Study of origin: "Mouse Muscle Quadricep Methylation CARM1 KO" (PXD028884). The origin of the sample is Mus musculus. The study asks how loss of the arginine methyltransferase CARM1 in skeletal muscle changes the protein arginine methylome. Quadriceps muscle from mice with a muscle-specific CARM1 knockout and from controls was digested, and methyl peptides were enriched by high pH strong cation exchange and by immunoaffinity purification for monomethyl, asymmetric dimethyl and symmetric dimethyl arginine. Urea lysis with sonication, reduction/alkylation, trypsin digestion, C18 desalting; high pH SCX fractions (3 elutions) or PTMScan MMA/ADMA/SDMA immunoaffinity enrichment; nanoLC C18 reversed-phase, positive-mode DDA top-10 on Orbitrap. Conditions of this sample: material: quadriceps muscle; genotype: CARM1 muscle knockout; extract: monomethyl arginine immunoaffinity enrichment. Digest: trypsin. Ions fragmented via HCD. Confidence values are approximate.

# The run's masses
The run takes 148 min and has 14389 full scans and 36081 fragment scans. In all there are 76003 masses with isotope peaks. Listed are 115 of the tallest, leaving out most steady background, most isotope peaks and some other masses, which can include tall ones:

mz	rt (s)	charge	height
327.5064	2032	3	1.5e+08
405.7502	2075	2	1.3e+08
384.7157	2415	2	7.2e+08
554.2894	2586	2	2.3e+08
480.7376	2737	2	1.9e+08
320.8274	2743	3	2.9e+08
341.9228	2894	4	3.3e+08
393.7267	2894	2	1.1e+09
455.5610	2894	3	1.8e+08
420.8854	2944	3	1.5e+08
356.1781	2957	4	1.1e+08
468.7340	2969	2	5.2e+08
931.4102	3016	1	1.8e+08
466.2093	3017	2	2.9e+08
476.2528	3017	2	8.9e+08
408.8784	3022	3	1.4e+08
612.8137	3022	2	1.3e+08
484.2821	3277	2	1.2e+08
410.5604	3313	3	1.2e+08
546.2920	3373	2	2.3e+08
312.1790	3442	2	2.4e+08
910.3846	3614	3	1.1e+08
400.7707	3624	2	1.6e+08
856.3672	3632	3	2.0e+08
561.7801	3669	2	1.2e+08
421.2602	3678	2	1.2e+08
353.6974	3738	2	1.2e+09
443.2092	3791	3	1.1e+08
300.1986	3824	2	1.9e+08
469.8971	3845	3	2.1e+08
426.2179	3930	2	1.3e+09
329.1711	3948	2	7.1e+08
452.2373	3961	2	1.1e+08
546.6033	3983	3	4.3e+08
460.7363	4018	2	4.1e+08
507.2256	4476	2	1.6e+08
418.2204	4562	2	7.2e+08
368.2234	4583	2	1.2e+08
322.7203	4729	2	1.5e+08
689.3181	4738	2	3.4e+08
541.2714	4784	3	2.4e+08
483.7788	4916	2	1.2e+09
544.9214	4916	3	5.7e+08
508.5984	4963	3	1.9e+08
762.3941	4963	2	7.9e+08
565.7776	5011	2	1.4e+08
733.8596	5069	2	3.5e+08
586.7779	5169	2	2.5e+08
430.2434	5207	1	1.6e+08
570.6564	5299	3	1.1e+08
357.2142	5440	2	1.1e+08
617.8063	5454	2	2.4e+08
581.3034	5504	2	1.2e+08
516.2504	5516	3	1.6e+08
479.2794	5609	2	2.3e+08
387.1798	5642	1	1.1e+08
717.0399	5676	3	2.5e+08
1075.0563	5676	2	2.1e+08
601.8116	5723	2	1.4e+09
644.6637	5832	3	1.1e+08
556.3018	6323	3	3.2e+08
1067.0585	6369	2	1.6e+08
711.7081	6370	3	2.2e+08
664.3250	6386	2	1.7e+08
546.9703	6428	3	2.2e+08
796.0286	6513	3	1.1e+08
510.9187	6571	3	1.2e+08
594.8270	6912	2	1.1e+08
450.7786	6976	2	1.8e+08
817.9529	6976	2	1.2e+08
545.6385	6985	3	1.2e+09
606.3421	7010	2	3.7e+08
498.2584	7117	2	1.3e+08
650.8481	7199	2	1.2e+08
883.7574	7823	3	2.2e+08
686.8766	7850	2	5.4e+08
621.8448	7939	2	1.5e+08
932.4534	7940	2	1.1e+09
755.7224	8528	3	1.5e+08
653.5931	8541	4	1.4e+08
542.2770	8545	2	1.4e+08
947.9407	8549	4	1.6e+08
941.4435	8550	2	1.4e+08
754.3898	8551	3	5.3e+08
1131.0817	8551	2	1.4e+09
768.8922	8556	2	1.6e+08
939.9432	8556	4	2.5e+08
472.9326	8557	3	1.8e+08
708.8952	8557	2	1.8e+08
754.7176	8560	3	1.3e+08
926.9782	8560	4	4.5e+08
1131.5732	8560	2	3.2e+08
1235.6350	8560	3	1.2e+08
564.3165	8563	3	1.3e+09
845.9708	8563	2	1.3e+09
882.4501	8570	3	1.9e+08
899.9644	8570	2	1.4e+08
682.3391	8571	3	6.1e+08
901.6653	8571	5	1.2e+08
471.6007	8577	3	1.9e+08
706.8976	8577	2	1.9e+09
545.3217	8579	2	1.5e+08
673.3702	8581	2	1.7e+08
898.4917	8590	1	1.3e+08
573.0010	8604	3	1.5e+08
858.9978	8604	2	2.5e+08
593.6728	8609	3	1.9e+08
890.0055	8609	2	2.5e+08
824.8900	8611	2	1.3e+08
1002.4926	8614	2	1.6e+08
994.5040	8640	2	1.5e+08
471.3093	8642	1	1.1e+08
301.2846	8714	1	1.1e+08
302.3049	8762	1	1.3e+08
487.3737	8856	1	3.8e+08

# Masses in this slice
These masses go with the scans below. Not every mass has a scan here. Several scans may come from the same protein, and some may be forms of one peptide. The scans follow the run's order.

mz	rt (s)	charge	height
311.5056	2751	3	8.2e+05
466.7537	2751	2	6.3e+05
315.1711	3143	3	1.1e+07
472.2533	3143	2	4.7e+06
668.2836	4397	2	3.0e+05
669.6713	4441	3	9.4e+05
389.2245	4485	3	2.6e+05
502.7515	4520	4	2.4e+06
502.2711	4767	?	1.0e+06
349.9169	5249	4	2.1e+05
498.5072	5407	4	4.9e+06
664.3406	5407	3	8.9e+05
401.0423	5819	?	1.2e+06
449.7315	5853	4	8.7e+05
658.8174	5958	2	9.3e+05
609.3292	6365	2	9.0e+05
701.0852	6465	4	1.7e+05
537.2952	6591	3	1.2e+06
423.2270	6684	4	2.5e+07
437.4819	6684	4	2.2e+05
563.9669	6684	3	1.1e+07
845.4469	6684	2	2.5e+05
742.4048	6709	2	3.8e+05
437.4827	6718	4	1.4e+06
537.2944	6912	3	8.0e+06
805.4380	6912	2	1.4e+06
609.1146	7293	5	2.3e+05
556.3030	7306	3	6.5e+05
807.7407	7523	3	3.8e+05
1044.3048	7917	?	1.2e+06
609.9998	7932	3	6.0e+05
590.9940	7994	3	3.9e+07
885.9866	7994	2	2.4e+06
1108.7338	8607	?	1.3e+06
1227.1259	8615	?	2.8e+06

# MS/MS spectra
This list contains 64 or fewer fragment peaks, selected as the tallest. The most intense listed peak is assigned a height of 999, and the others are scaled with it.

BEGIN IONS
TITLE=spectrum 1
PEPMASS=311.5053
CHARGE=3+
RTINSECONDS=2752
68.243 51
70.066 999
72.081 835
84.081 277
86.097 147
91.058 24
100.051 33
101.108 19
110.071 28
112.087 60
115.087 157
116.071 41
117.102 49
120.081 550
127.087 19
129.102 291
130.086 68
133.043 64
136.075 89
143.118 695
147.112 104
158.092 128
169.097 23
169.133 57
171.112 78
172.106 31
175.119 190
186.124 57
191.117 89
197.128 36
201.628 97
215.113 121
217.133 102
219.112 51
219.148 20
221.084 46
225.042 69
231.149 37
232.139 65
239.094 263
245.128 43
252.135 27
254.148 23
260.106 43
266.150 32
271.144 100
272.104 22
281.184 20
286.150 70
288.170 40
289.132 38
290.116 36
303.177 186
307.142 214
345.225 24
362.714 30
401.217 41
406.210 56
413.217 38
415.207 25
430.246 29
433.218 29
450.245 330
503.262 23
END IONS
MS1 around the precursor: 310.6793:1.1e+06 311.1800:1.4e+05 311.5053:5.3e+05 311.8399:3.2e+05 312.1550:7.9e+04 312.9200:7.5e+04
Candidate peptides:
- GKPFPVC[Carbamidomethyl]K | confident
Fragment assignments:
mz,ion
70.066,imm(P)
72.081,imm(V)
120.081,imm(F)
129.102,y(1)-H2O
84.081,imm(K-NH3)
307.142,y(2)
147.112,y(1)
217.133,int(PF-CO)
130.086,y(1)-NH3
133.043,imm(C(cam))
169.133,int(PV-CO)
186.124,b(2)
406.210,y(3)
245.128,int(PF)
260.106,int(VC[Carbamidomethyl])
289.132,y(2)-H2O
413.217,b(4)-NH3
197.128,int(PV)
290.116,y(2)-NH3
266.150,b(3)-NH3
430.246,b(4)
252.135,y(4)++
503.262,y(4)
169.097,b(2)-NH3
101.108,imm(K)

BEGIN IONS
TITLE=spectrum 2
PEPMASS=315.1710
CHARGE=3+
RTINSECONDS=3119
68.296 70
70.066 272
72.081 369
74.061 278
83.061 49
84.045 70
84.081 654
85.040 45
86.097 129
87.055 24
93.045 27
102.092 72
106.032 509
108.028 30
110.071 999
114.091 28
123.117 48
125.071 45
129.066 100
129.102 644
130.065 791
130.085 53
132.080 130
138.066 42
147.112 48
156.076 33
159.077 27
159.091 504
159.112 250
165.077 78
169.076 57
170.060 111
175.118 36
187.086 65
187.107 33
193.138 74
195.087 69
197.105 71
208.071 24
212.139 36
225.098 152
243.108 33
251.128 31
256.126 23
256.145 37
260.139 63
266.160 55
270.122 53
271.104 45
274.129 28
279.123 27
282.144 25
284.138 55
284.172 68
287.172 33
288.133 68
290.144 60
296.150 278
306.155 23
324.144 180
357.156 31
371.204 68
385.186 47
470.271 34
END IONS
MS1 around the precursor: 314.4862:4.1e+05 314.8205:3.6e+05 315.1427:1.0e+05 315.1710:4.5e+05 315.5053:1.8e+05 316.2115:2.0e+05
Candidate peptides:
- TWSVVSHK | confident
Fragment assignments:
mz,ion
110.071,imm(H)
84.081,imm(K-NH3)
129.102,y(1)-H2O
159.091,imm(W)
72.081,imm(V)
74.061,y(1)++
288.133,b(2)
371.204,y(3)
284.172,y(2)
260.139,a(2)
266.160,y(2)-H2O
130.085,y(1)-NH3
270.122,b(2)-H2O
147.112,y(1)
470.271,y(4)
357.156,b(3)-H2O

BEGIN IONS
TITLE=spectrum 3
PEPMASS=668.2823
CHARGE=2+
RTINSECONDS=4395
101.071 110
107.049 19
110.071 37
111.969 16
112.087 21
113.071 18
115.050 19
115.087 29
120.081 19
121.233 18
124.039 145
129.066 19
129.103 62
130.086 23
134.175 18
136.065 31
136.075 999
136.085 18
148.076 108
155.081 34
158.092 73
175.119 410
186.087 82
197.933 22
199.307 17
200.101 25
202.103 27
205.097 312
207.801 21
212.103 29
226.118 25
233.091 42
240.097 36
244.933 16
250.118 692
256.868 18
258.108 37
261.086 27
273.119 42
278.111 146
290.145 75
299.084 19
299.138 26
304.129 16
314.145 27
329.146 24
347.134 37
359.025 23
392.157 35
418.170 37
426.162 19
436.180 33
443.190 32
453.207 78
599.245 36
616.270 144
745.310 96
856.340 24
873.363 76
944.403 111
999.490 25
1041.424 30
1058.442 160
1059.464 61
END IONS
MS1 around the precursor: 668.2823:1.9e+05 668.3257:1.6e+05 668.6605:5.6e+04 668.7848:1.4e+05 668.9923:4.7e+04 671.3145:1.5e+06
Candidate peptides:
- [Carbamidomethyl]-GYNAQEYYDR | fairly confident
Fragment assignments:
mz,ion
136.075,imm(Y)
250.118,a(2)
175.119,y(1)
1058.442,y(8)
278.111,b(2)
616.270,y(4)
944.403,y(7)
101.071,imm(Q)
745.310,y(5)
186.087,int(NA)
453.207,y(3)
873.363,y(6)
290.145,y(2)
158.092,y(1)-NH3
273.119,y(2)-NH3
258.108,int(QE)
240.097,int(QE-H2O)
599.245,y(4)-NH3
392.157,b(3)
436.180,y(3)-NH3
1041.424,y(8)-NH3
314.145,int(NAQ)
200.101,int(AQ)
856.340,y(6)-NH3
329.146,int(AQE)
112.087,imm(R-NH3)
115.050,b(1)

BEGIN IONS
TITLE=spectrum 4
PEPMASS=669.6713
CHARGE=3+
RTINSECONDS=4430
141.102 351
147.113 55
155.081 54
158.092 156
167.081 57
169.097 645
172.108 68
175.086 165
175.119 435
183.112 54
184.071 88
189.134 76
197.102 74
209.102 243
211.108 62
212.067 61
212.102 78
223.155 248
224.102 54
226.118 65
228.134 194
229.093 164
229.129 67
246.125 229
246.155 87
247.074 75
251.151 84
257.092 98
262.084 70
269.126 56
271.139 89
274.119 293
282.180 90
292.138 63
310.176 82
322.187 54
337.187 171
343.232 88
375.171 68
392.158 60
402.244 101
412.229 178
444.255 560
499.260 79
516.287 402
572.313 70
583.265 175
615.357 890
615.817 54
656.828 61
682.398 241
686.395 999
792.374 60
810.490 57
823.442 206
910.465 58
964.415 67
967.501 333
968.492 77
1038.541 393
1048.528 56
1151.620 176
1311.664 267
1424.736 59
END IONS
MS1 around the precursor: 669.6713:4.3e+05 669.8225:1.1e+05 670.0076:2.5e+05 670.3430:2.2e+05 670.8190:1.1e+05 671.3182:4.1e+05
Candidate peptides:
- INM[Oxidation]AHLC[Carbamidomethyl]IAGSHAVNGVAR | confident
Fragment assignments:
mz,ion
686.395,y(7)
615.357,y(6)
175.119,y(1)
516.287,y(5)
1038.541,y(11)
967.501,y(10)
274.119,int(LC[Carbamidomethyl])
1311.664,y(13)
223.155,int(HL-CO)
209.102,int(AH)
246.125,int(LC[Carbamidomethyl]-CO)
228.134,b(2)
412.229,y(8)++
1151.620,y(12)
583.265,b(5)
158.092,y(1)-NH3
402.244,y(4)
271.139,int(VNG)
246.155,y(2)
251.151,int(HL)
499.260,y(5)-NH3
262.084,int(NM[Oxidation])
375.171,b(3)
229.129,y(2)-NH3
292.138,b(5)++
211.108,b(2)-NH3
1424.736,y(14)
322.187,int(AHL)

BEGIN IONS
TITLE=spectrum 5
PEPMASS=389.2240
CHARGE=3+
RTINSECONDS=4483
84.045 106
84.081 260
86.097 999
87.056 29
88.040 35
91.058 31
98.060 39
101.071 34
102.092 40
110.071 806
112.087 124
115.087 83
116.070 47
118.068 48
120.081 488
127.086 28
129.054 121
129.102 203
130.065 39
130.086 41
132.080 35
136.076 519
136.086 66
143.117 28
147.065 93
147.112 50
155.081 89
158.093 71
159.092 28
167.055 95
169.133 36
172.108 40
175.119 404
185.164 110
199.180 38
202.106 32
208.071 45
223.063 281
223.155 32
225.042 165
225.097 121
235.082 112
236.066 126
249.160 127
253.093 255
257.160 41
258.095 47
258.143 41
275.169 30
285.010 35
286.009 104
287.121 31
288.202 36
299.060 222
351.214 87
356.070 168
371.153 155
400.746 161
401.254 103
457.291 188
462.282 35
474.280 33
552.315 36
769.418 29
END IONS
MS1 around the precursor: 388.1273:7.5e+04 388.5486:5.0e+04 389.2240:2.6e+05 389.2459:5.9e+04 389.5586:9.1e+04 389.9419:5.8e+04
Candidate peptides:
- DHLVGR[Methyl]WIR | fairly confident
Fragment assignments:
mz,ion
86.097,imm(L/I)
110.071,imm(H)
175.119,y(1)
253.093,b(2)
457.291,y(7)++
400.746,y(6)++
112.087,imm(R-NH3)
225.097,a(2)
235.082,b(2)-H2O
351.214,y(5)++
158.093,y(1)-NH3
288.202,y(2)
88.040,a(1)
474.280,y(3)
159.092,imm(W)

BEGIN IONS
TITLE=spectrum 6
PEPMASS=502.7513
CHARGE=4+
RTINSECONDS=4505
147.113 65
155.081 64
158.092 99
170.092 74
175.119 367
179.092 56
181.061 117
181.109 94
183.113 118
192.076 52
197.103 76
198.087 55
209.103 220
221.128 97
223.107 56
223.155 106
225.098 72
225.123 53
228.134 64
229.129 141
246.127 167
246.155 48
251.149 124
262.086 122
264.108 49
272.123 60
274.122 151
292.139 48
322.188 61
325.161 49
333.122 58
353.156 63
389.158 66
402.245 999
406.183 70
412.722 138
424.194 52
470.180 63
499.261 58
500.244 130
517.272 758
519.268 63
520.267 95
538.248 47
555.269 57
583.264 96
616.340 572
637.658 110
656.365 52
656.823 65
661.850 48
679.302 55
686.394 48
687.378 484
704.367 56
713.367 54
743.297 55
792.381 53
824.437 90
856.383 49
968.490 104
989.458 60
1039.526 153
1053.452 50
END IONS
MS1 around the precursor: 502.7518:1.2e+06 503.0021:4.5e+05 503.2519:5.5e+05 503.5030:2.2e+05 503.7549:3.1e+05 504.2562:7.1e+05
Compared with scan 4, the neutral mass is about 0.98 Da heavier. Shared peaks include scan 4's b(2), b(5), b(5)++, y(1), y(2) and y(4). Moved by the same mass, divided by the ion's charge: scan 4's y(5) to 517.272, y(6) to 616.340, y(7) to 687.378, y(8)++ to 412.722, y(10) to 968.490.
Candidate peptides:
- INM[Oxidation]AHLC[Carbamidomethyl]IAGSHAVN[Deamidated]GVAR | confident
Fragment assignments:
mz,ion
402.245,y(4)
517.272,y(5)
616.340,y(6)
687.378,y(7)
175.119,y(1)
209.103,int(AH)
246.127,int(LC[Carbamidomethyl]-CO)
1039.526,y(11)
274.122,int(LC[Carbamidomethyl])
229.129,y(2)-NH3
412.722,y(8)++
500.244,y(5)-NH3
251.149,int(HL)
262.086,int(NM[Oxidation])
223.155,int(HL-CO)
968.490,y(10)
158.092,y(1)-NH3
583.264,b(5)
520.267,y(11)++
181.109,int(AH-CO)
824.437,y(8)
197.103,int(SH-CO)
225.098,int(SH)
656.823,y(13)++
228.134,b(2)
470.180,int(NM[Oxidation]AH)
353.156,int(AGSH)
519.268,b(5)-CH4SO
322.188,int(AHL)
272.123,int(VN[Deamidated]G)
333.122,int(NM[Oxidation]A)
555.269,a(5)
704.367,y(14)-H2O++
713.367,y(14)++
792.381,b(7)-CH4SO
856.383,b(7)
292.139,b(5)++
246.155,y(2)

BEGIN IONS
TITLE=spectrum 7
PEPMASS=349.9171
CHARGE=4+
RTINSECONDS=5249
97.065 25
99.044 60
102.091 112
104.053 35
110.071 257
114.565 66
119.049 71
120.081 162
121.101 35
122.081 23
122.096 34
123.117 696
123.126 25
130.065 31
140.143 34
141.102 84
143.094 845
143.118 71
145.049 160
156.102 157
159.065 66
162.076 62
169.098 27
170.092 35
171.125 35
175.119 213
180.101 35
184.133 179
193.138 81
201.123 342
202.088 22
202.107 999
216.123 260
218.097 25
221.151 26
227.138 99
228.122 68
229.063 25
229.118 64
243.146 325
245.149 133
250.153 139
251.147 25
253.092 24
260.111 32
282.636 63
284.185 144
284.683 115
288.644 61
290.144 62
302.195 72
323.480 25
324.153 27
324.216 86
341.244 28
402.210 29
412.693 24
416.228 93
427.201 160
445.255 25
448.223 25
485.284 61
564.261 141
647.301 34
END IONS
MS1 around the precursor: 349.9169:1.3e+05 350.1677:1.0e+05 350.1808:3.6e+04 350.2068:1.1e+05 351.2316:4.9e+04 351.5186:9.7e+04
Candidate peptides:
- DIVNMLM[Oxidation]HHDR | fairly confident
- DIVNM[Oxidation]LMHHDR | doubtful
Localization is not certain.
Fragment assignments, assuming the first:
mz,ion
201.123,a(2)
110.071,imm(H)
175.119,y(1)
427.201,y(3)
564.261,y(4)
229.118,b(2)
282.636,y(4)++
290.144,y(2)
104.053,imm(M)
647.301,y(5)-CH4SO
412.693,y(6)++

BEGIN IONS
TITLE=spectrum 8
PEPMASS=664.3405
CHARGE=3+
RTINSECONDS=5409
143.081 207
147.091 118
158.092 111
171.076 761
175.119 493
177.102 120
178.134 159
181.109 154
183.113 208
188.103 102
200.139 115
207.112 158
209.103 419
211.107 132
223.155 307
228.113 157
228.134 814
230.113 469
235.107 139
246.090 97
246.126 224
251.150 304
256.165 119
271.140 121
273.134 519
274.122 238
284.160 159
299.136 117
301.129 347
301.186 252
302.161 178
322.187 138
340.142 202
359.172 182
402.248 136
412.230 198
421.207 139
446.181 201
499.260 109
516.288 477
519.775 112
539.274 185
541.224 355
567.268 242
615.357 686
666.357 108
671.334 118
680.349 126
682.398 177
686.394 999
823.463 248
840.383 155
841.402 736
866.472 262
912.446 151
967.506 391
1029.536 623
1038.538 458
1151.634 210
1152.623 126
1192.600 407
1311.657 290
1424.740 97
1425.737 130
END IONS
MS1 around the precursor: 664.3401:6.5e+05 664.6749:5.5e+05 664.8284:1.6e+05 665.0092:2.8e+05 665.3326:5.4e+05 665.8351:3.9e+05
Relative to scan 4, the neutral mass is about 15.99 Da lighter. Recurring here: that scan's y(6), y(7), y(8)++, y(10), y(11), y(12), y(13) and y(14). Moved by the same mass: scan 4's b(3) to 359.172, b(5) to 567.268.
Candidate peptides:
- INMAHLC[Carbamidomethyl]IAGSHAVNGVAR | confident
Fragment assignments:
mz,ion
686.394,y(7)
228.134,b(2)
615.357,y(6)
175.119,y(1)
516.288,y(5)
1038.538,y(11)
967.506,y(10)
1311.657,y(13)
567.268,b(5)
1151.634,y(12)
340.142,int(MAH)
412.230,y(8)++
539.274,a(5)
359.172,b(3)
840.383,b(7)
322.187,int(AHL)
402.248,y(4)
211.107,b(2)-NH3
1425.737,y(14) isotope
680.349,b(6)
271.140,int(VNG)
200.139,a(2)
519.775,y(11)++
158.092,y(1)-NH3
499.260,y(5)-NH3
1424.740,y(14)

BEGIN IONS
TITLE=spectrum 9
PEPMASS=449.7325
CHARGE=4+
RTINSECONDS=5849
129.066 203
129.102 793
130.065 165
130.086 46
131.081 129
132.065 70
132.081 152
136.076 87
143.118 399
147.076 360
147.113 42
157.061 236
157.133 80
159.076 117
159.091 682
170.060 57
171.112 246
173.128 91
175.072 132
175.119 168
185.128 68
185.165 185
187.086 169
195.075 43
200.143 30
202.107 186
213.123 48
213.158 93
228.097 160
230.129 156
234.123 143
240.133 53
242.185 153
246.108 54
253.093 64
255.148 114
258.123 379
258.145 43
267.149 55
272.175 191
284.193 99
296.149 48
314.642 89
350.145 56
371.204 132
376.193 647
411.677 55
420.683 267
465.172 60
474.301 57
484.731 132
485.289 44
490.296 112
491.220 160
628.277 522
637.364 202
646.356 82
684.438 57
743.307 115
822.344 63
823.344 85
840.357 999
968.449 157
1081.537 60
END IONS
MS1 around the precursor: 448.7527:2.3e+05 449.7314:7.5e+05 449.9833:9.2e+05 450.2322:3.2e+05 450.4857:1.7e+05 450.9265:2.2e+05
Candidate peptides:
- SSAVLAWLKPDHDGGSR | confident
Fragment assignments:
mz,ion
840.357,y(8)
159.091,imm(W)
376.193,y(4)
628.277,y(6)
143.118,int(AV-CO)
258.123,int(AW)
147.076,a(2)
420.683,y(8)++
171.112,int(AV)
157.061,b(2)-H2O
185.165,int(VL-CO)
175.119,y(1)
228.097,b(3)-H2O
491.220,y(5)
968.449,y(9)
230.129,int(AW-CO)
242.185,int(LK)
175.072,b(2)
484.731,y(9)++
131.081,int(SA-CO)
159.076,int(SA)
743.307,y(7)
213.158,int(VL)
314.642,y(6)++
157.133,int(LA-CO)
185.128,int(LA)
253.093,int(DH)
822.344,y(8)-H2O
465.172,int(PDHD)
1081.537,y(10)
350.145,int(PDH)
411.677,y(8)-H2O++
246.108,b(3)
240.133,int(SAV-H2O)
258.145,int(SAV)

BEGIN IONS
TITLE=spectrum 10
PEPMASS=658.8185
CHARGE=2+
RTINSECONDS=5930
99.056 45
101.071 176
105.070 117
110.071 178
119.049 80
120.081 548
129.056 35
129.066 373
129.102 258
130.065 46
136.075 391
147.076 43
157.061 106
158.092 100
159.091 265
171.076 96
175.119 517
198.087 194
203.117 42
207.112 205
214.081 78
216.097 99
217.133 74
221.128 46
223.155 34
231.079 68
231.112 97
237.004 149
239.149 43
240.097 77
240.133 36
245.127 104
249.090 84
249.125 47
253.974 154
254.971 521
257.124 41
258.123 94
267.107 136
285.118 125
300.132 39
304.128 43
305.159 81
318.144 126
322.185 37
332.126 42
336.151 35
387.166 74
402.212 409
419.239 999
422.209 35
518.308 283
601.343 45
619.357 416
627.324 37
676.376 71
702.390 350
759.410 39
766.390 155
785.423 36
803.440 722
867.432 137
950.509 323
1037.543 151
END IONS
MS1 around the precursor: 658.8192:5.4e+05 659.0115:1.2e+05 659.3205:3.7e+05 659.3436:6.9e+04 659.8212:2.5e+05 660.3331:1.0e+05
Candidate peptides:
- AGSSFTM[Oxidation]TVPFR | confident
Fragment assignments:
mz,ion
419.239,y(3)
803.440,y(7)-CH4SO
120.081,imm(F)
175.119,y(1)
619.357,y(5)
402.212,y(3)-NH3
129.066,b(2)
702.390,y(6)-CH4SO
950.509,y(8)-CH4SO
518.308,y(4)
198.087,b(3)-H2O
101.071,a(2)
766.390,y(6)
1037.543,y(9)-CH4SO
867.432,y(7)
285.118,b(4)-H2O
245.127,int(PF)
158.092,y(1)-NH3
216.097,b(3)
231.112,int(FT-H2O)
249.090,int(TM[Oxidation])
305.159,y(2)-NH3
217.133,int(PF-CO)
231.079,int(TM[Oxidation]-H2O)
249.125,int(FT)
221.128,int(FT-CO)
601.343,y(5)-H2O
322.185,y(2)

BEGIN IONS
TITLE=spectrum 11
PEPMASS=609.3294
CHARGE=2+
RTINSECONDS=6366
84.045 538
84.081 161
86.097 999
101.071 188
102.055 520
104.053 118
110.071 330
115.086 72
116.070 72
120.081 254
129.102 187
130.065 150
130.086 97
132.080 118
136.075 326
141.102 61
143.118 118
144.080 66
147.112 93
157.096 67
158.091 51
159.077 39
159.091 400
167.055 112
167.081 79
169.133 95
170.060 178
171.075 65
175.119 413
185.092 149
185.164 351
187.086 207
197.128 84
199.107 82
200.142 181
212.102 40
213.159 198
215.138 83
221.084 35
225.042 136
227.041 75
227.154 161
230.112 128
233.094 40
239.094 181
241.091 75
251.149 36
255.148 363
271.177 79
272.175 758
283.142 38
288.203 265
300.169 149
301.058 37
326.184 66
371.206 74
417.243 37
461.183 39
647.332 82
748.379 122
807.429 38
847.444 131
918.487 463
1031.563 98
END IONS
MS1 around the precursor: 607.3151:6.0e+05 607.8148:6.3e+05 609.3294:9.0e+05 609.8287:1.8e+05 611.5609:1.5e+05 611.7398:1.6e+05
Candidate peptides:
- WIAVTTEEIR | confident
Fragment assignments:
mz,ion
86.097,imm(L/I)
272.175,a(2)
84.045,imm(E-H2O)
102.055,imm(E)
918.487,y(8)
175.119,y(1)
159.091,imm(W)
288.203,y(2)
300.169,b(2)
847.444,y(7)
748.379,y(6)
1031.563,y(9)
647.332,y(5)
271.177,y(2)-NH3
371.206,b(3)
158.091,y(1)-NH3
461.183,int(TTEE)
417.243,y(3)

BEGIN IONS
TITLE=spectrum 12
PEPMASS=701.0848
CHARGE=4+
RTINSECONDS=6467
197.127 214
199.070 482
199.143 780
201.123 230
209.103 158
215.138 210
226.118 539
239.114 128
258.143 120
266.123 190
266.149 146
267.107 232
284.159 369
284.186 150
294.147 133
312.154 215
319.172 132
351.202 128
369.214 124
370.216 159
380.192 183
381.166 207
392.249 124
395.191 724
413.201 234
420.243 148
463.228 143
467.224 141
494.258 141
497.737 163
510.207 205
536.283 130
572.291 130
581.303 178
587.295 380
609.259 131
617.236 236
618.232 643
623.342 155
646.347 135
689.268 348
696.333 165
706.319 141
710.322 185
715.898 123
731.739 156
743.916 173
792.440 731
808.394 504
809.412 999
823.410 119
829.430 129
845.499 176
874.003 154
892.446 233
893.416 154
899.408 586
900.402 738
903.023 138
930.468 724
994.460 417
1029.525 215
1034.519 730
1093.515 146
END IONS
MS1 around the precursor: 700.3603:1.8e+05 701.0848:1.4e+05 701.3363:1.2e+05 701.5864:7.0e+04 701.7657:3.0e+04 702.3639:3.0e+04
Candidate peptides:
- ESITVGWHEPVSNGGSAVTGYHLEM[Oxidation]K | tentative
Fragment assignments:
mz,ion
930.468,y(8)-CH4SO
199.070,b(2)-H2O
994.460,y(8)
587.295,b(6)
413.201,b(4)-H2O
892.446,b(8)-H2O
312.154,b(3)-H2O
710.322,b(13)-NH3++
497.737,y(8)++
893.416,y(7)
1093.515,y(9)
294.147,y(2)
536.283,y(4)

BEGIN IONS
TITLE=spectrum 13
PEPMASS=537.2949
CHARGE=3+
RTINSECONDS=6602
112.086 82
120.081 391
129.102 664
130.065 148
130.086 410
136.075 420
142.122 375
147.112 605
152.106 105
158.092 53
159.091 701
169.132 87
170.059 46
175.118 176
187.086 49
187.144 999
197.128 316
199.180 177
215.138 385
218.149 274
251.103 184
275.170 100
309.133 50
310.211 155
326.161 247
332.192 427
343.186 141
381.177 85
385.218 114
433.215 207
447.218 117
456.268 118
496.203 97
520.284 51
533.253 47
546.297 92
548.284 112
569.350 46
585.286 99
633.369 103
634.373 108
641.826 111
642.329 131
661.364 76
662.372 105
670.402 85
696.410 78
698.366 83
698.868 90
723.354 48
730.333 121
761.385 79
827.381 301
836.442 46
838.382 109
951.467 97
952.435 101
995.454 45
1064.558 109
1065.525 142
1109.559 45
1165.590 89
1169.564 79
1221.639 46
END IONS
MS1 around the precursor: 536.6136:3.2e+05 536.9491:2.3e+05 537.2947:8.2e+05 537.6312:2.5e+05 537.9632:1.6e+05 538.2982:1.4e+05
Candidate peptides:
- ITLLWRPPADDGGAK | confident
Fragment assignments:
mz,ion
187.144,a(2)
159.091,imm(W)
129.102,y(1)-H2O
147.112,y(1)
332.192,y(4)
130.086,y(1)-NH3
215.138,b(2)
197.128,b(2)-H2O
827.381,y(9)
218.149,y(2)
310.211,b(3)-H2O
343.186,int(WR)
642.329,y(12)++ isotope
730.333,y(8)
456.268,int(LWR)
447.218,y(5)
641.826,y(12)++
275.170,y(3)
585.286,y(11)++
496.203,int(PPADD)
698.868,y(13)++ isotope
381.177,int(PPAD)
698.366,y(13)++
112.086,imm(R-NH3)
1169.564,y(11)
569.350,int(LLWR)

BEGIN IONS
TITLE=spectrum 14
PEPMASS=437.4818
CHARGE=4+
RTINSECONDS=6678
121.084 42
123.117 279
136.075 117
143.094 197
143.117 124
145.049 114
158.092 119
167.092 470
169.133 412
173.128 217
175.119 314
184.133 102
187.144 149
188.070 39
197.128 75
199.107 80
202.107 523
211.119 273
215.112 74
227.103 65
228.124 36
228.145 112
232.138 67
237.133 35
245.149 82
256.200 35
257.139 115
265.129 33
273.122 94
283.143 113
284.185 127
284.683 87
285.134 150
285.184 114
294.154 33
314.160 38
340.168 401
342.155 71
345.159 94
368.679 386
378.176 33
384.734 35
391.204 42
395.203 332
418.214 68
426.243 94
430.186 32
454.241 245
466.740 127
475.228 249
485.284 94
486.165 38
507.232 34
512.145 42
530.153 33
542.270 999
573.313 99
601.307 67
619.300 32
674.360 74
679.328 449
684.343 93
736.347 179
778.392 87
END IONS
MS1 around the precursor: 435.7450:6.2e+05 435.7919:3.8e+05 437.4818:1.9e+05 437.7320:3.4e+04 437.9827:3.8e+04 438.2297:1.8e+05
Candidate peptides:
- ARPEFTLPVH[Carbamidomethyl]FYGR | leaning
Fragment assignments:
mz,ion
542.270,y(4)
368.679,y(5)++
395.203,y(3)
175.119,y(1)
211.119,b(2)-NH3
454.241,b(4)
736.347,y(5)
466.740,y(7)++
158.092,y(1)-NH3
136.075,imm(Y)
228.145,b(2)
573.313,a(5)
426.243,a(4)
684.343,b(6)-H2O
778.392,b(13)-NH3++
215.112,y(2)-NH3
418.214,y(6)++
601.307,b(5)
232.138,y(2)
378.176,y(3)-NH3

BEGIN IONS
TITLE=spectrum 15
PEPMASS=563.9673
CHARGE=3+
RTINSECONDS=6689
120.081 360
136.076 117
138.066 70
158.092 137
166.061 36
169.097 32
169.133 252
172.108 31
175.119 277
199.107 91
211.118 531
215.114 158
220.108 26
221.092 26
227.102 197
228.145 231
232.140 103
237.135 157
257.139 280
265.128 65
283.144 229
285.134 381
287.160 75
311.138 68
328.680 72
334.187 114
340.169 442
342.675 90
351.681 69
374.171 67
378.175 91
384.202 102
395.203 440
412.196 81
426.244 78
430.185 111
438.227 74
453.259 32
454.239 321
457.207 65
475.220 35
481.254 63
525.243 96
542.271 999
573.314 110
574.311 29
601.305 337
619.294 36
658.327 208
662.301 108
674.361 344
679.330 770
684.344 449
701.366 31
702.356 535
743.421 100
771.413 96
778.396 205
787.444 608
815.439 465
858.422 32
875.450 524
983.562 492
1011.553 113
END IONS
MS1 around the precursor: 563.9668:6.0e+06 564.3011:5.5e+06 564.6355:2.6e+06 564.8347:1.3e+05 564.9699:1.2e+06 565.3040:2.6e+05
Candidate peptides:
- ARPEFTLPVHFYGR | confident
Fragment assignments:
mz,ion
542.271,y(4)
679.330,y(5)
787.444,a(7)
702.356,b(6)
211.118,b(2)-NH3
875.450,y(7)
983.562,a(9)
815.439,b(7)
684.344,b(6)-H2O
340.169,y(5)++
395.203,y(3)
285.134,int(HF)
120.081,imm(F)
674.361,a(6)
601.305,b(5)
454.239,b(4)
257.139,int(HF-CO)
175.119,y(1)
228.145,b(2)
283.144,int(FY-CO)
778.396,y(6)
227.102,int(PE)
215.114,y(2)-NH3
237.135,int(VH)
158.092,y(1)-NH3
136.076,imm(Y)
334.187,int(PVH)
1011.553,b(9)
573.314,a(5)
662.301,y(5)-NH3
232.140,y(2)
384.202,int(VHF)
525.243,y(4)-NH3
378.175,y(3)-NH3
199.107,int(PE-CO)
342.675,b(6)-H2O++
426.244,a(4)
438.227,y(7)++
351.681,b(6)++
311.138,int(FY)
374.171,int(PEF)
481.254,int(PVHF)
475.220,int(PEFT)
858.422,y(7)-NH3
221.092,int(YG)

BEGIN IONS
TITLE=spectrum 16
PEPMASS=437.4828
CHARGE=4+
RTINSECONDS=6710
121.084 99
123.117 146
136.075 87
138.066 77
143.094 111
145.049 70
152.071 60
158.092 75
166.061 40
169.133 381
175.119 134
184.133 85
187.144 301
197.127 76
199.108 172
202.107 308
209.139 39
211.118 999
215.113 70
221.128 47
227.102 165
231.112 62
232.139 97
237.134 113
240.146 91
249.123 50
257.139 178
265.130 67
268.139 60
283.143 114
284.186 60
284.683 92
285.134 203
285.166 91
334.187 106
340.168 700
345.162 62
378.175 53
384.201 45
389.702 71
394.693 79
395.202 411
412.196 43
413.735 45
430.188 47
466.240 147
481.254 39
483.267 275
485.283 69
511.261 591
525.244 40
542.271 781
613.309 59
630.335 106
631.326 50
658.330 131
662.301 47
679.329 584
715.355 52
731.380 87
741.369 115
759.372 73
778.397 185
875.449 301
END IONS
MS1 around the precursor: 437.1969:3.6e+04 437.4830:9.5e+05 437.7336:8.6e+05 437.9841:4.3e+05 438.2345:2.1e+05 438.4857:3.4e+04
Relative to scan 15, the neutral mass is about 57.02 Da heavier. Recurring here: scan 15's y(1), y(2), y(3), y(4), y(5), y(5)++, y(6) and y(7). Moved by the same mass: that scan's b(2) to 285.166, b(4) to 511.261, b(5) to 658.330, b(6) to 759.372.
Candidate peptides:
- [Carbamidomethyl]-ARPEFTLPVHFYGR | leaning
Fragment assignments:
mz,ion
542.271,y(4)
340.168,y(5)++
511.261,b(4)
679.329,y(5)
395.202,y(3)
169.133,int(PV-CO)
875.449,y(7)
483.267,a(4)
285.134,int(HF)
778.397,y(6)
257.139,int(HF-CO)
199.108,int(PE-CO)
227.102,int(PE)
175.119,y(1)
658.330,b(5)
741.369,b(6)-H2O
237.134,int(VH)
334.187,int(PVH)
630.335,a(5)
232.139,y(2)
285.166,b(2)
136.075,imm(Y)
731.380,a(6)
197.127,int(PV)
158.092,y(1)-NH3
759.372,b(6)
389.702,y(6)++
215.113,y(2)-NH3
231.112,int(FT-H2O)
268.139,b(2)-NH3
378.175,y(3)-NH3
249.123,int(FT)
221.128,int(FT-CO)
662.301,y(5)-NH3
384.201,int(VHF)
525.244,y(4)-NH3
209.139,int(VH-CO)
481.254,int(PVHF)

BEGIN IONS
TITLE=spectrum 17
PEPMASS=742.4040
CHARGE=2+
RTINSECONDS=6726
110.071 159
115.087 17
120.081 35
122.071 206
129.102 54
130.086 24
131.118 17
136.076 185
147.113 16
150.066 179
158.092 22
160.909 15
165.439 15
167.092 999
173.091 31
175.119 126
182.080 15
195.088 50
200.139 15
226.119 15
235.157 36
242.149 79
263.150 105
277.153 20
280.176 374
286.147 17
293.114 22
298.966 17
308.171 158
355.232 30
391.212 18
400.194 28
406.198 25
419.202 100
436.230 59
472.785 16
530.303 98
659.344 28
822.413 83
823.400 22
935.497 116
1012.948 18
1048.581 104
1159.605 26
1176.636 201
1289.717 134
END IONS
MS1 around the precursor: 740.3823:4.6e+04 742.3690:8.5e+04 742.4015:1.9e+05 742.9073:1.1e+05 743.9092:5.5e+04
Candidate peptides:
- [Carbamidomethyl]-HLQIIYEINQR | tentative
- H[Carbamidomethyl]LQIIYEINQR | doubtful
Localization is not certain.
Fragment assignments, assuming the first:
mz,ion
167.092,a(1)
280.176,a(2)
1176.636,y(9)
136.076,imm(Y)
110.071,imm(H)
308.171,b(2)
1289.717,y(10)
175.119,y(1)
935.497,y(7)
1048.581,y(8)
419.202,b(3)-NH3
530.303,y(4)
822.413,y(6)
242.149,int(LQ)
436.230,b(3)
195.088,b(1)
355.232,int(LQI)
659.344,y(5)
400.194,y(3)-NH3
1159.605,y(9)-NH3
406.198,int(IYE)
293.114,int(YE)
158.092,y(1)-NH3
277.153,int(IY)
286.147,y(2)-NH3

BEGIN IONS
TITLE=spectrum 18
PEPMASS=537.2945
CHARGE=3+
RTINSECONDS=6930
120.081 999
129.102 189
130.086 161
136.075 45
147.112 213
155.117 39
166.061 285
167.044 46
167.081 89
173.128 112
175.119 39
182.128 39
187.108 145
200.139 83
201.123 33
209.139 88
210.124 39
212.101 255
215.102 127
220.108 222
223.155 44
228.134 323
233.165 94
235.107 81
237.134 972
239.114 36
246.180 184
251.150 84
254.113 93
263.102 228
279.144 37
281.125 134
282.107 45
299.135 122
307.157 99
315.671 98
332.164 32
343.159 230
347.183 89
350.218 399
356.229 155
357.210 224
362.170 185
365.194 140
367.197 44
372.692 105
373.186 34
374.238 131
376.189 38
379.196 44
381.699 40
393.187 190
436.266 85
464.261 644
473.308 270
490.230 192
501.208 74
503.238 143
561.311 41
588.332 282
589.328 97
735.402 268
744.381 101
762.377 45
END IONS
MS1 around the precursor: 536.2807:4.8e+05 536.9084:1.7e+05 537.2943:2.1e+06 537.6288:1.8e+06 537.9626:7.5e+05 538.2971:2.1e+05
Candidate peptides:
- VHINPNSLFDVQVK | confident
Fragment assignments:
mz,ion
120.081,imm(F)
237.134,b(2)
464.261,b(4)
350.218,b(3)
228.134,int(IN)
588.332,y(5)
473.308,y(4)
735.402,y(6)
212.101,int(NP)
343.159,int(DVQ)
263.102,int(FD)
357.210,y(3)-NH3
147.112,y(1)
490.230,int(FDVQ)
129.102,y(1)-H2O
362.170,int(FDV)
246.180,y(2)
130.086,y(1)-NH3
356.229,y(3)-H2O
187.108,int(DV-CO)
365.194,int(HIN)
281.125,int(PNS-H2O)
374.238,y(3)
215.102,int(DV)
299.135,int(PNS)
173.128,int(SL-CO)
372.692,b(7)-H2O++
744.381,b(7)-H2O
209.139,a(2)
436.266,a(4)
251.150,int(HI)
200.139,int(IN-CO)
235.107,int(FD-CO)
223.155,int(HI-CO)
561.311,b(5)
381.699,b(7)++
376.189,int(LFD)
373.186,b(7)-NH3++
201.123,int(SL)

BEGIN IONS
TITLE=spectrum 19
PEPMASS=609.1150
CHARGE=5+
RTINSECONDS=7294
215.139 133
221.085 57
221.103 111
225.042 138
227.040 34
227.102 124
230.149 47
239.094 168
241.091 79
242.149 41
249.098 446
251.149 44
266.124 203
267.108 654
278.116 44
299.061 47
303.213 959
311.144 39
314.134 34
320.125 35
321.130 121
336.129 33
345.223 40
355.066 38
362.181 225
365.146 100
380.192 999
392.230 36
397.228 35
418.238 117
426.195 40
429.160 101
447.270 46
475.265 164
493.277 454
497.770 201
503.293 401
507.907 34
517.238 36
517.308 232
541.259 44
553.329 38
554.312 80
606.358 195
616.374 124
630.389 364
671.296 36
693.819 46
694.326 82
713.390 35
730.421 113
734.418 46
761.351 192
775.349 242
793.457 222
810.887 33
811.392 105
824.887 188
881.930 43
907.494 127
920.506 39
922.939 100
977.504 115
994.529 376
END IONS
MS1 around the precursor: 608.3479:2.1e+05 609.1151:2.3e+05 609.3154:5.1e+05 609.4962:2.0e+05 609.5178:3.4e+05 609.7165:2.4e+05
Candidate peptides:
- EHIIIQWTKPESDGGNEISNYLVDKR | confident
Fragment assignments:
mz,ion
380.192,b(3)
303.213,y(2)
267.108,b(2)
493.277,b(4)
249.098,b(2)-H2O
994.529,y(8)
630.389,y(5)
517.308,y(4)
362.181,b(3)-H2O
793.457,y(6)
497.770,y(8)++
606.358,b(5)
824.887,y(15)-H2O++
475.265,b(4)-H2O
907.494,y(7)
227.102,int(PE)
418.238,y(3)
977.504,y(8)-NH3
429.160,int(PESD)
365.146,int(SNY)
554.312,y(9)++
230.149,int(TK)
734.418,b(6)
251.149,int(HI)
242.149,int(IQ)
920.506,b(7)
397.228,y(6)++
314.134,int(PES)

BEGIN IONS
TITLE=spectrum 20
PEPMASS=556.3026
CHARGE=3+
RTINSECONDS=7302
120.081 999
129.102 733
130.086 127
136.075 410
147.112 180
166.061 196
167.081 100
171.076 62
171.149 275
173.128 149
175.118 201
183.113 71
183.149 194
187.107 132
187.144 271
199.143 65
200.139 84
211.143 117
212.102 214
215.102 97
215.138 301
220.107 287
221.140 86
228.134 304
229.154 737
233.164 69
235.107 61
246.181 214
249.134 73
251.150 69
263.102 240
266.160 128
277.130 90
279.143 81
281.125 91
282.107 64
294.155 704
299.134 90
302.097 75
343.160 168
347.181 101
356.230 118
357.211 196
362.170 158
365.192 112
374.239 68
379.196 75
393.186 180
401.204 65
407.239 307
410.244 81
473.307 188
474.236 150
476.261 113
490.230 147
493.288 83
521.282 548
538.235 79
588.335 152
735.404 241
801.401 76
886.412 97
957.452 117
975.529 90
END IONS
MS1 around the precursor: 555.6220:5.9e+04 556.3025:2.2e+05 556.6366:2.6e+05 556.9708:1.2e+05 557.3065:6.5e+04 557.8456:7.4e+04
Compared with scan 18, the neutral mass is about 57.02 Da heavier. Shared peaks include scan 18's y(1), y(2), y(3), y(4), y(5) and y(6). Shifted by that mass: scan 18's b(2) to 294.155, b(3) to 407.239, b(4) to 521.282.
Candidate peptides:
- [Carbamidomethyl]-VHINPNSLFDVQVK | tentative
- VH[Carbamidomethyl]INPNSLFDVQVK | doubtful
Localization is not certain.
Fragment assignments, assuming the first:
mz,ion
120.081,imm(F)
229.154,y(2)-NH3
129.102,a(1)
294.155,b(2)
521.282,b(4)
407.239,b(3)
228.134,int(IN)
735.404,y(6)
263.102,int(FD)
246.181,y(2)
212.102,int(NP)
357.211,y(3)-NH3
473.307,y(4)
147.112,y(1)
343.160,int(DVQ)
362.170,int(FDV)
588.335,y(5)
490.230,int(FDVQ)
187.107,int(DV-CO)
266.160,a(2)
130.086,y(1)-NH3
356.230,y(3)-H2O
365.192,int(HIN)
215.102,int(DV)
281.125,int(PNS-H2O)
299.134,int(PNS)
200.139,int(IN-CO)
493.288,a(4)
801.401,b(7)-H2O
251.150,int(HI)
374.239,y(3)
401.204,b(7)-H2O++
235.107,int(FD-CO)

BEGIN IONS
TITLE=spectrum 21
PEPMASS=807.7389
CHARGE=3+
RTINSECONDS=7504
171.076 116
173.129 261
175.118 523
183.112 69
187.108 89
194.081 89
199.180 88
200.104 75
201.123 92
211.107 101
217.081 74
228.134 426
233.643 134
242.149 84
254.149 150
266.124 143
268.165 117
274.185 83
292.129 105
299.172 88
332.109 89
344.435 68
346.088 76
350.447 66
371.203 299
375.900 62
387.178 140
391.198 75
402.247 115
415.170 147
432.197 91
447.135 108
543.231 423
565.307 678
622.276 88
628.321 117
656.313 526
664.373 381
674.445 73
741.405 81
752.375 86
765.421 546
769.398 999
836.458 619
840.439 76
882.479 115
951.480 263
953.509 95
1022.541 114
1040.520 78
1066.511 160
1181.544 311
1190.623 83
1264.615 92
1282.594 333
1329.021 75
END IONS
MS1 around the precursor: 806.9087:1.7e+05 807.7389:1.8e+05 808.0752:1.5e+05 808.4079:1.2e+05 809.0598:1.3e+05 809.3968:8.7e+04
Candidate peptides:
- GGYHQLIIASVTDDDATVYQVR | confident
Fragment assignments:
mz,ion
769.398,b(7)
565.307,y(4)
836.458,y(7)
765.421,y(6)
656.313,b(6)
175.118,y(1)
228.134,int(QV)
543.231,b(5)
664.373,y(5)
1282.594,y(11)
1181.544,y(10)
951.480,y(8)
173.129,int(VT-CO)
1066.511,y(9)
415.170,b(4)
266.124,int(HQ)
387.178,a(4)
628.321,a(6)
882.479,b(8)
402.247,y(3)
1022.541,b(10)-H2O
447.135,int(TDDD)
292.129,int(YQ)
953.509,b(9)
201.123,int(VT)
187.108,int(SV)
332.109,int(TDD)
752.375,b(7)-NH3
242.149,int(QL)
274.185,y(2)
741.405,a(7)
346.088,int(DDD)
391.198,int(VYQ)
217.081,int(TD)
183.112,int(VT-H2O)

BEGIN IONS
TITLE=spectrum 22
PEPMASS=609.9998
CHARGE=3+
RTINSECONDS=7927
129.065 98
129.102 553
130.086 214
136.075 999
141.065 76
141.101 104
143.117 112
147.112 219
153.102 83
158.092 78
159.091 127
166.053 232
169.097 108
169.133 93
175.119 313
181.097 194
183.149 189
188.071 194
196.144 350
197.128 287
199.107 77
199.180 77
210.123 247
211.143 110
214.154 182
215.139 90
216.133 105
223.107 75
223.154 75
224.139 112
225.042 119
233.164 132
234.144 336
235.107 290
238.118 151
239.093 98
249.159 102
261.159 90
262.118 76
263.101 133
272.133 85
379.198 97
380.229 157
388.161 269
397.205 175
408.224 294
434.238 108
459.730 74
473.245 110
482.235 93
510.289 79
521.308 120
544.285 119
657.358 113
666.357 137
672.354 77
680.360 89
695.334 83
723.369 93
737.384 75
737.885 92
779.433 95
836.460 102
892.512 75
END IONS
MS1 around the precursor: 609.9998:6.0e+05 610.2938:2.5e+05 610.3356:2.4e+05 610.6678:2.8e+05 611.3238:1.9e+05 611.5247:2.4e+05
Candidate peptides:
- QLLNC[Carbamidomethyl]LH[Carbamidomethyl]IITLYNR | tentative
Fragment assignments:
mz,ion
136.075,imm(Y)
175.119,y(1)
388.161,int(LNC[Carbamidomethyl])
214.154,a(2)
666.357,y(5)
224.139,b(2)-H2O
779.433,y(6)
737.885,y(11)++ isotope
680.360,y(10)++
272.133,y(2)-NH3
158.092,y(1)-NH3
737.384,y(11)++
892.512,y(7)
459.730,b(7)-H2O++

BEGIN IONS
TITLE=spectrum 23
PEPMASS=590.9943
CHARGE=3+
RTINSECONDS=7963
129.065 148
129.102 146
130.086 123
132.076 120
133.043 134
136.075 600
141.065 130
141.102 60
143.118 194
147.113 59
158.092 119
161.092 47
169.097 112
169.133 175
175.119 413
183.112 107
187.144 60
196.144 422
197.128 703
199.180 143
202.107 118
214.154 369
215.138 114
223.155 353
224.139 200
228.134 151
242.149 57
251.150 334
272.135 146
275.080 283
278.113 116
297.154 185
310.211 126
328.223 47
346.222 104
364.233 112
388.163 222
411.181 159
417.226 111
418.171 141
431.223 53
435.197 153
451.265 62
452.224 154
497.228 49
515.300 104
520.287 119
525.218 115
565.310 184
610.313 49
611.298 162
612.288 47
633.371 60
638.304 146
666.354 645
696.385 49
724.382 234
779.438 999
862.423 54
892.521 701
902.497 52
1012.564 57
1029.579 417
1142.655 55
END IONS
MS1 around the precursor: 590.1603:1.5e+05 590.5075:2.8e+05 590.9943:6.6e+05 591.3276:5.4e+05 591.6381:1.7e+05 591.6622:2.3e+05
Candidate peptides:
- QLLNC[Carbamidomethyl]LHIITLYNR | confident
Fragment assignments:
mz,ion
779.438,y(6)
197.128,int(IT-H2O)
892.521,y(7)
666.354,y(5)
136.075,imm(Y)
1029.579,y(8)
175.119,y(1)
214.154,a(2)
223.155,int(LH-CO)
251.150,int(LH)
275.080,int(NC[Carbamidomethyl])
724.382,b(6)-H2O
388.163,int(LNC[Carbamidomethyl])
224.139,b(2)-H2O
565.310,y(4)
611.298,b(5)-H2O
411.181,int(C[Carbamidomethyl]LH)
452.224,y(3)
435.197,y(3)-NH3
228.134,int(LN)
272.135,y(2)-NH3
133.043,imm(C(cam))
310.211,int(IIT-H2O)
158.092,y(1)-NH3
278.113,int(YN)
525.218,int(NC[Carbamidomethyl]LH)
215.138,int(IT)
364.233,int(LHI)
451.265,b(4)-H2O
187.144,int(IT-CO)
1012.564,y(8)-NH3
242.149,b(2)
1142.655,y(9)
862.423,b(7)-NH3
431.223,b(7)-H2O++
328.223,int(IIT)

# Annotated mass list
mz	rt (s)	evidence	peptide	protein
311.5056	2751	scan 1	GKPFPVC[Carbamidomethyl]K	Ttn
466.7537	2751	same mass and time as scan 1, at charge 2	GKPFPVC[Carbamidomethyl]K	Ttn
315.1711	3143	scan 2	TWSVVSHK	Ttn
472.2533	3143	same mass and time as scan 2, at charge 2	TWSVVSHK	Ttn
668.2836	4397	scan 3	[Carbamidomethyl]-GYNAQEYYDR	Pygm
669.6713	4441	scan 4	INM[Oxidation]AHLC[Carbamidomethyl]IAGSHAVNGVAR	Pygm
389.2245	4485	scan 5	DHLVGR[Methyl]WIR	Pygm (or a close relative)
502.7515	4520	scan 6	INM[Oxidation]AHLC[Carbamidomethyl]IAGSHAVN[Deamidated]GVAR	Pygm
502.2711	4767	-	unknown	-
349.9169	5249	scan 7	DIVNMLM[Oxidation]HHDR (site uncertain)	Pygm
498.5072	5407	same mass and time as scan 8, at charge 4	INMAHLC[Carbamidomethyl]IAGSHAVNGVAR	Pygm
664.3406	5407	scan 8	INMAHLC[Carbamidomethyl]IAGSHAVNGVAR	Pygm
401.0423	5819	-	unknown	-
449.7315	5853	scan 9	SSAVLAWLKPDHDGGSR	Ttn
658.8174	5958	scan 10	AGSSFTM[Oxidation]TVPFR	Ttn
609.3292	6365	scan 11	WIAVTTEEIR	Ttn
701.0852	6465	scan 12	ESITVGWHEPVSNGGSAVTGYHLEM[Oxidation]K (uncertain)	Ttn, if the peptide is right
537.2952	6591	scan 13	ITLLWRPPADDGGAK	Ttn
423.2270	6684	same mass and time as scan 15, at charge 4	ARPEFTLPVHFYGR	Pygm
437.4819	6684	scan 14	ARPEFTLPVH[Carbamidomethyl]FYGR (uncertain)	Pygm, if the peptide is right
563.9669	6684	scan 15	ARPEFTLPVHFYGR	Pygm
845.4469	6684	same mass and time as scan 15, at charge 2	ARPEFTLPVHFYGR	Pygm
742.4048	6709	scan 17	[Carbamidomethyl]-HLQIIYEINQR (site uncertain)	Pygm
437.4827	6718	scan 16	[Carbamidomethyl]-ARPEFTLPVHFYGR (uncertain)	Pygm, if the peptide is right
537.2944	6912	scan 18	VHINPNSLFDVQVK	Pygm
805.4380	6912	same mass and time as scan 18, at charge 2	VHINPNSLFDVQVK	Pygm
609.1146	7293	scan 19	EHIIIQWTKPESDGGNEISNYLVDKR	Ttn
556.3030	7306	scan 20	[Carbamidomethyl]-VHINPNSLFDVQVK (uncertain)	Pygm, if the peptide is right
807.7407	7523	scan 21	GGYHQLIIASVTDDDATVYQVR	Ttn
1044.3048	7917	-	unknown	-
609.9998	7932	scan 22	QLLNC[Carbamidomethyl]LH[Carbamidomethyl]IITLYNR (only a guess)	Pygm (or a close relative), if the peptide is right
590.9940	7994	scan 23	QLLNC[Carbamidomethyl]LHIITLYNR	Pygm (or a close relative)
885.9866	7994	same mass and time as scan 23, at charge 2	QLLNC[Carbamidomethyl]LHIITLYNR	Pygm (or a close relative)
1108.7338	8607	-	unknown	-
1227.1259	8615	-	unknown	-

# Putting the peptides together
- Scans 1, 2, 9, 10, 11, 13, 19 and 21: 8 peptides of Titin (Ttn, A2ASS6). These scans cover residues 27989-28000, 28772-28786, 29200-29207, 30349-30365, 31043-31068, 31951-31958, 32660-32669 and 32771-32792 of its 35213 residues. Scan 12 may belong here too.
- Scans 3, 4, 5, 6, 7, 8, 15, 17, 18 and 23: 8 peptides of Glycogen phosphorylase, muscle form (Pygm, Q9WUB3). These scans cover residues 62-70, 193-206, 400-410, 440-458, 556-569, 577-590, 726-735 and 761-771 of its 842 residues. 2 of the peptides could also come from a close relative. Scans 14, 16, 20 and 22 may belong here too.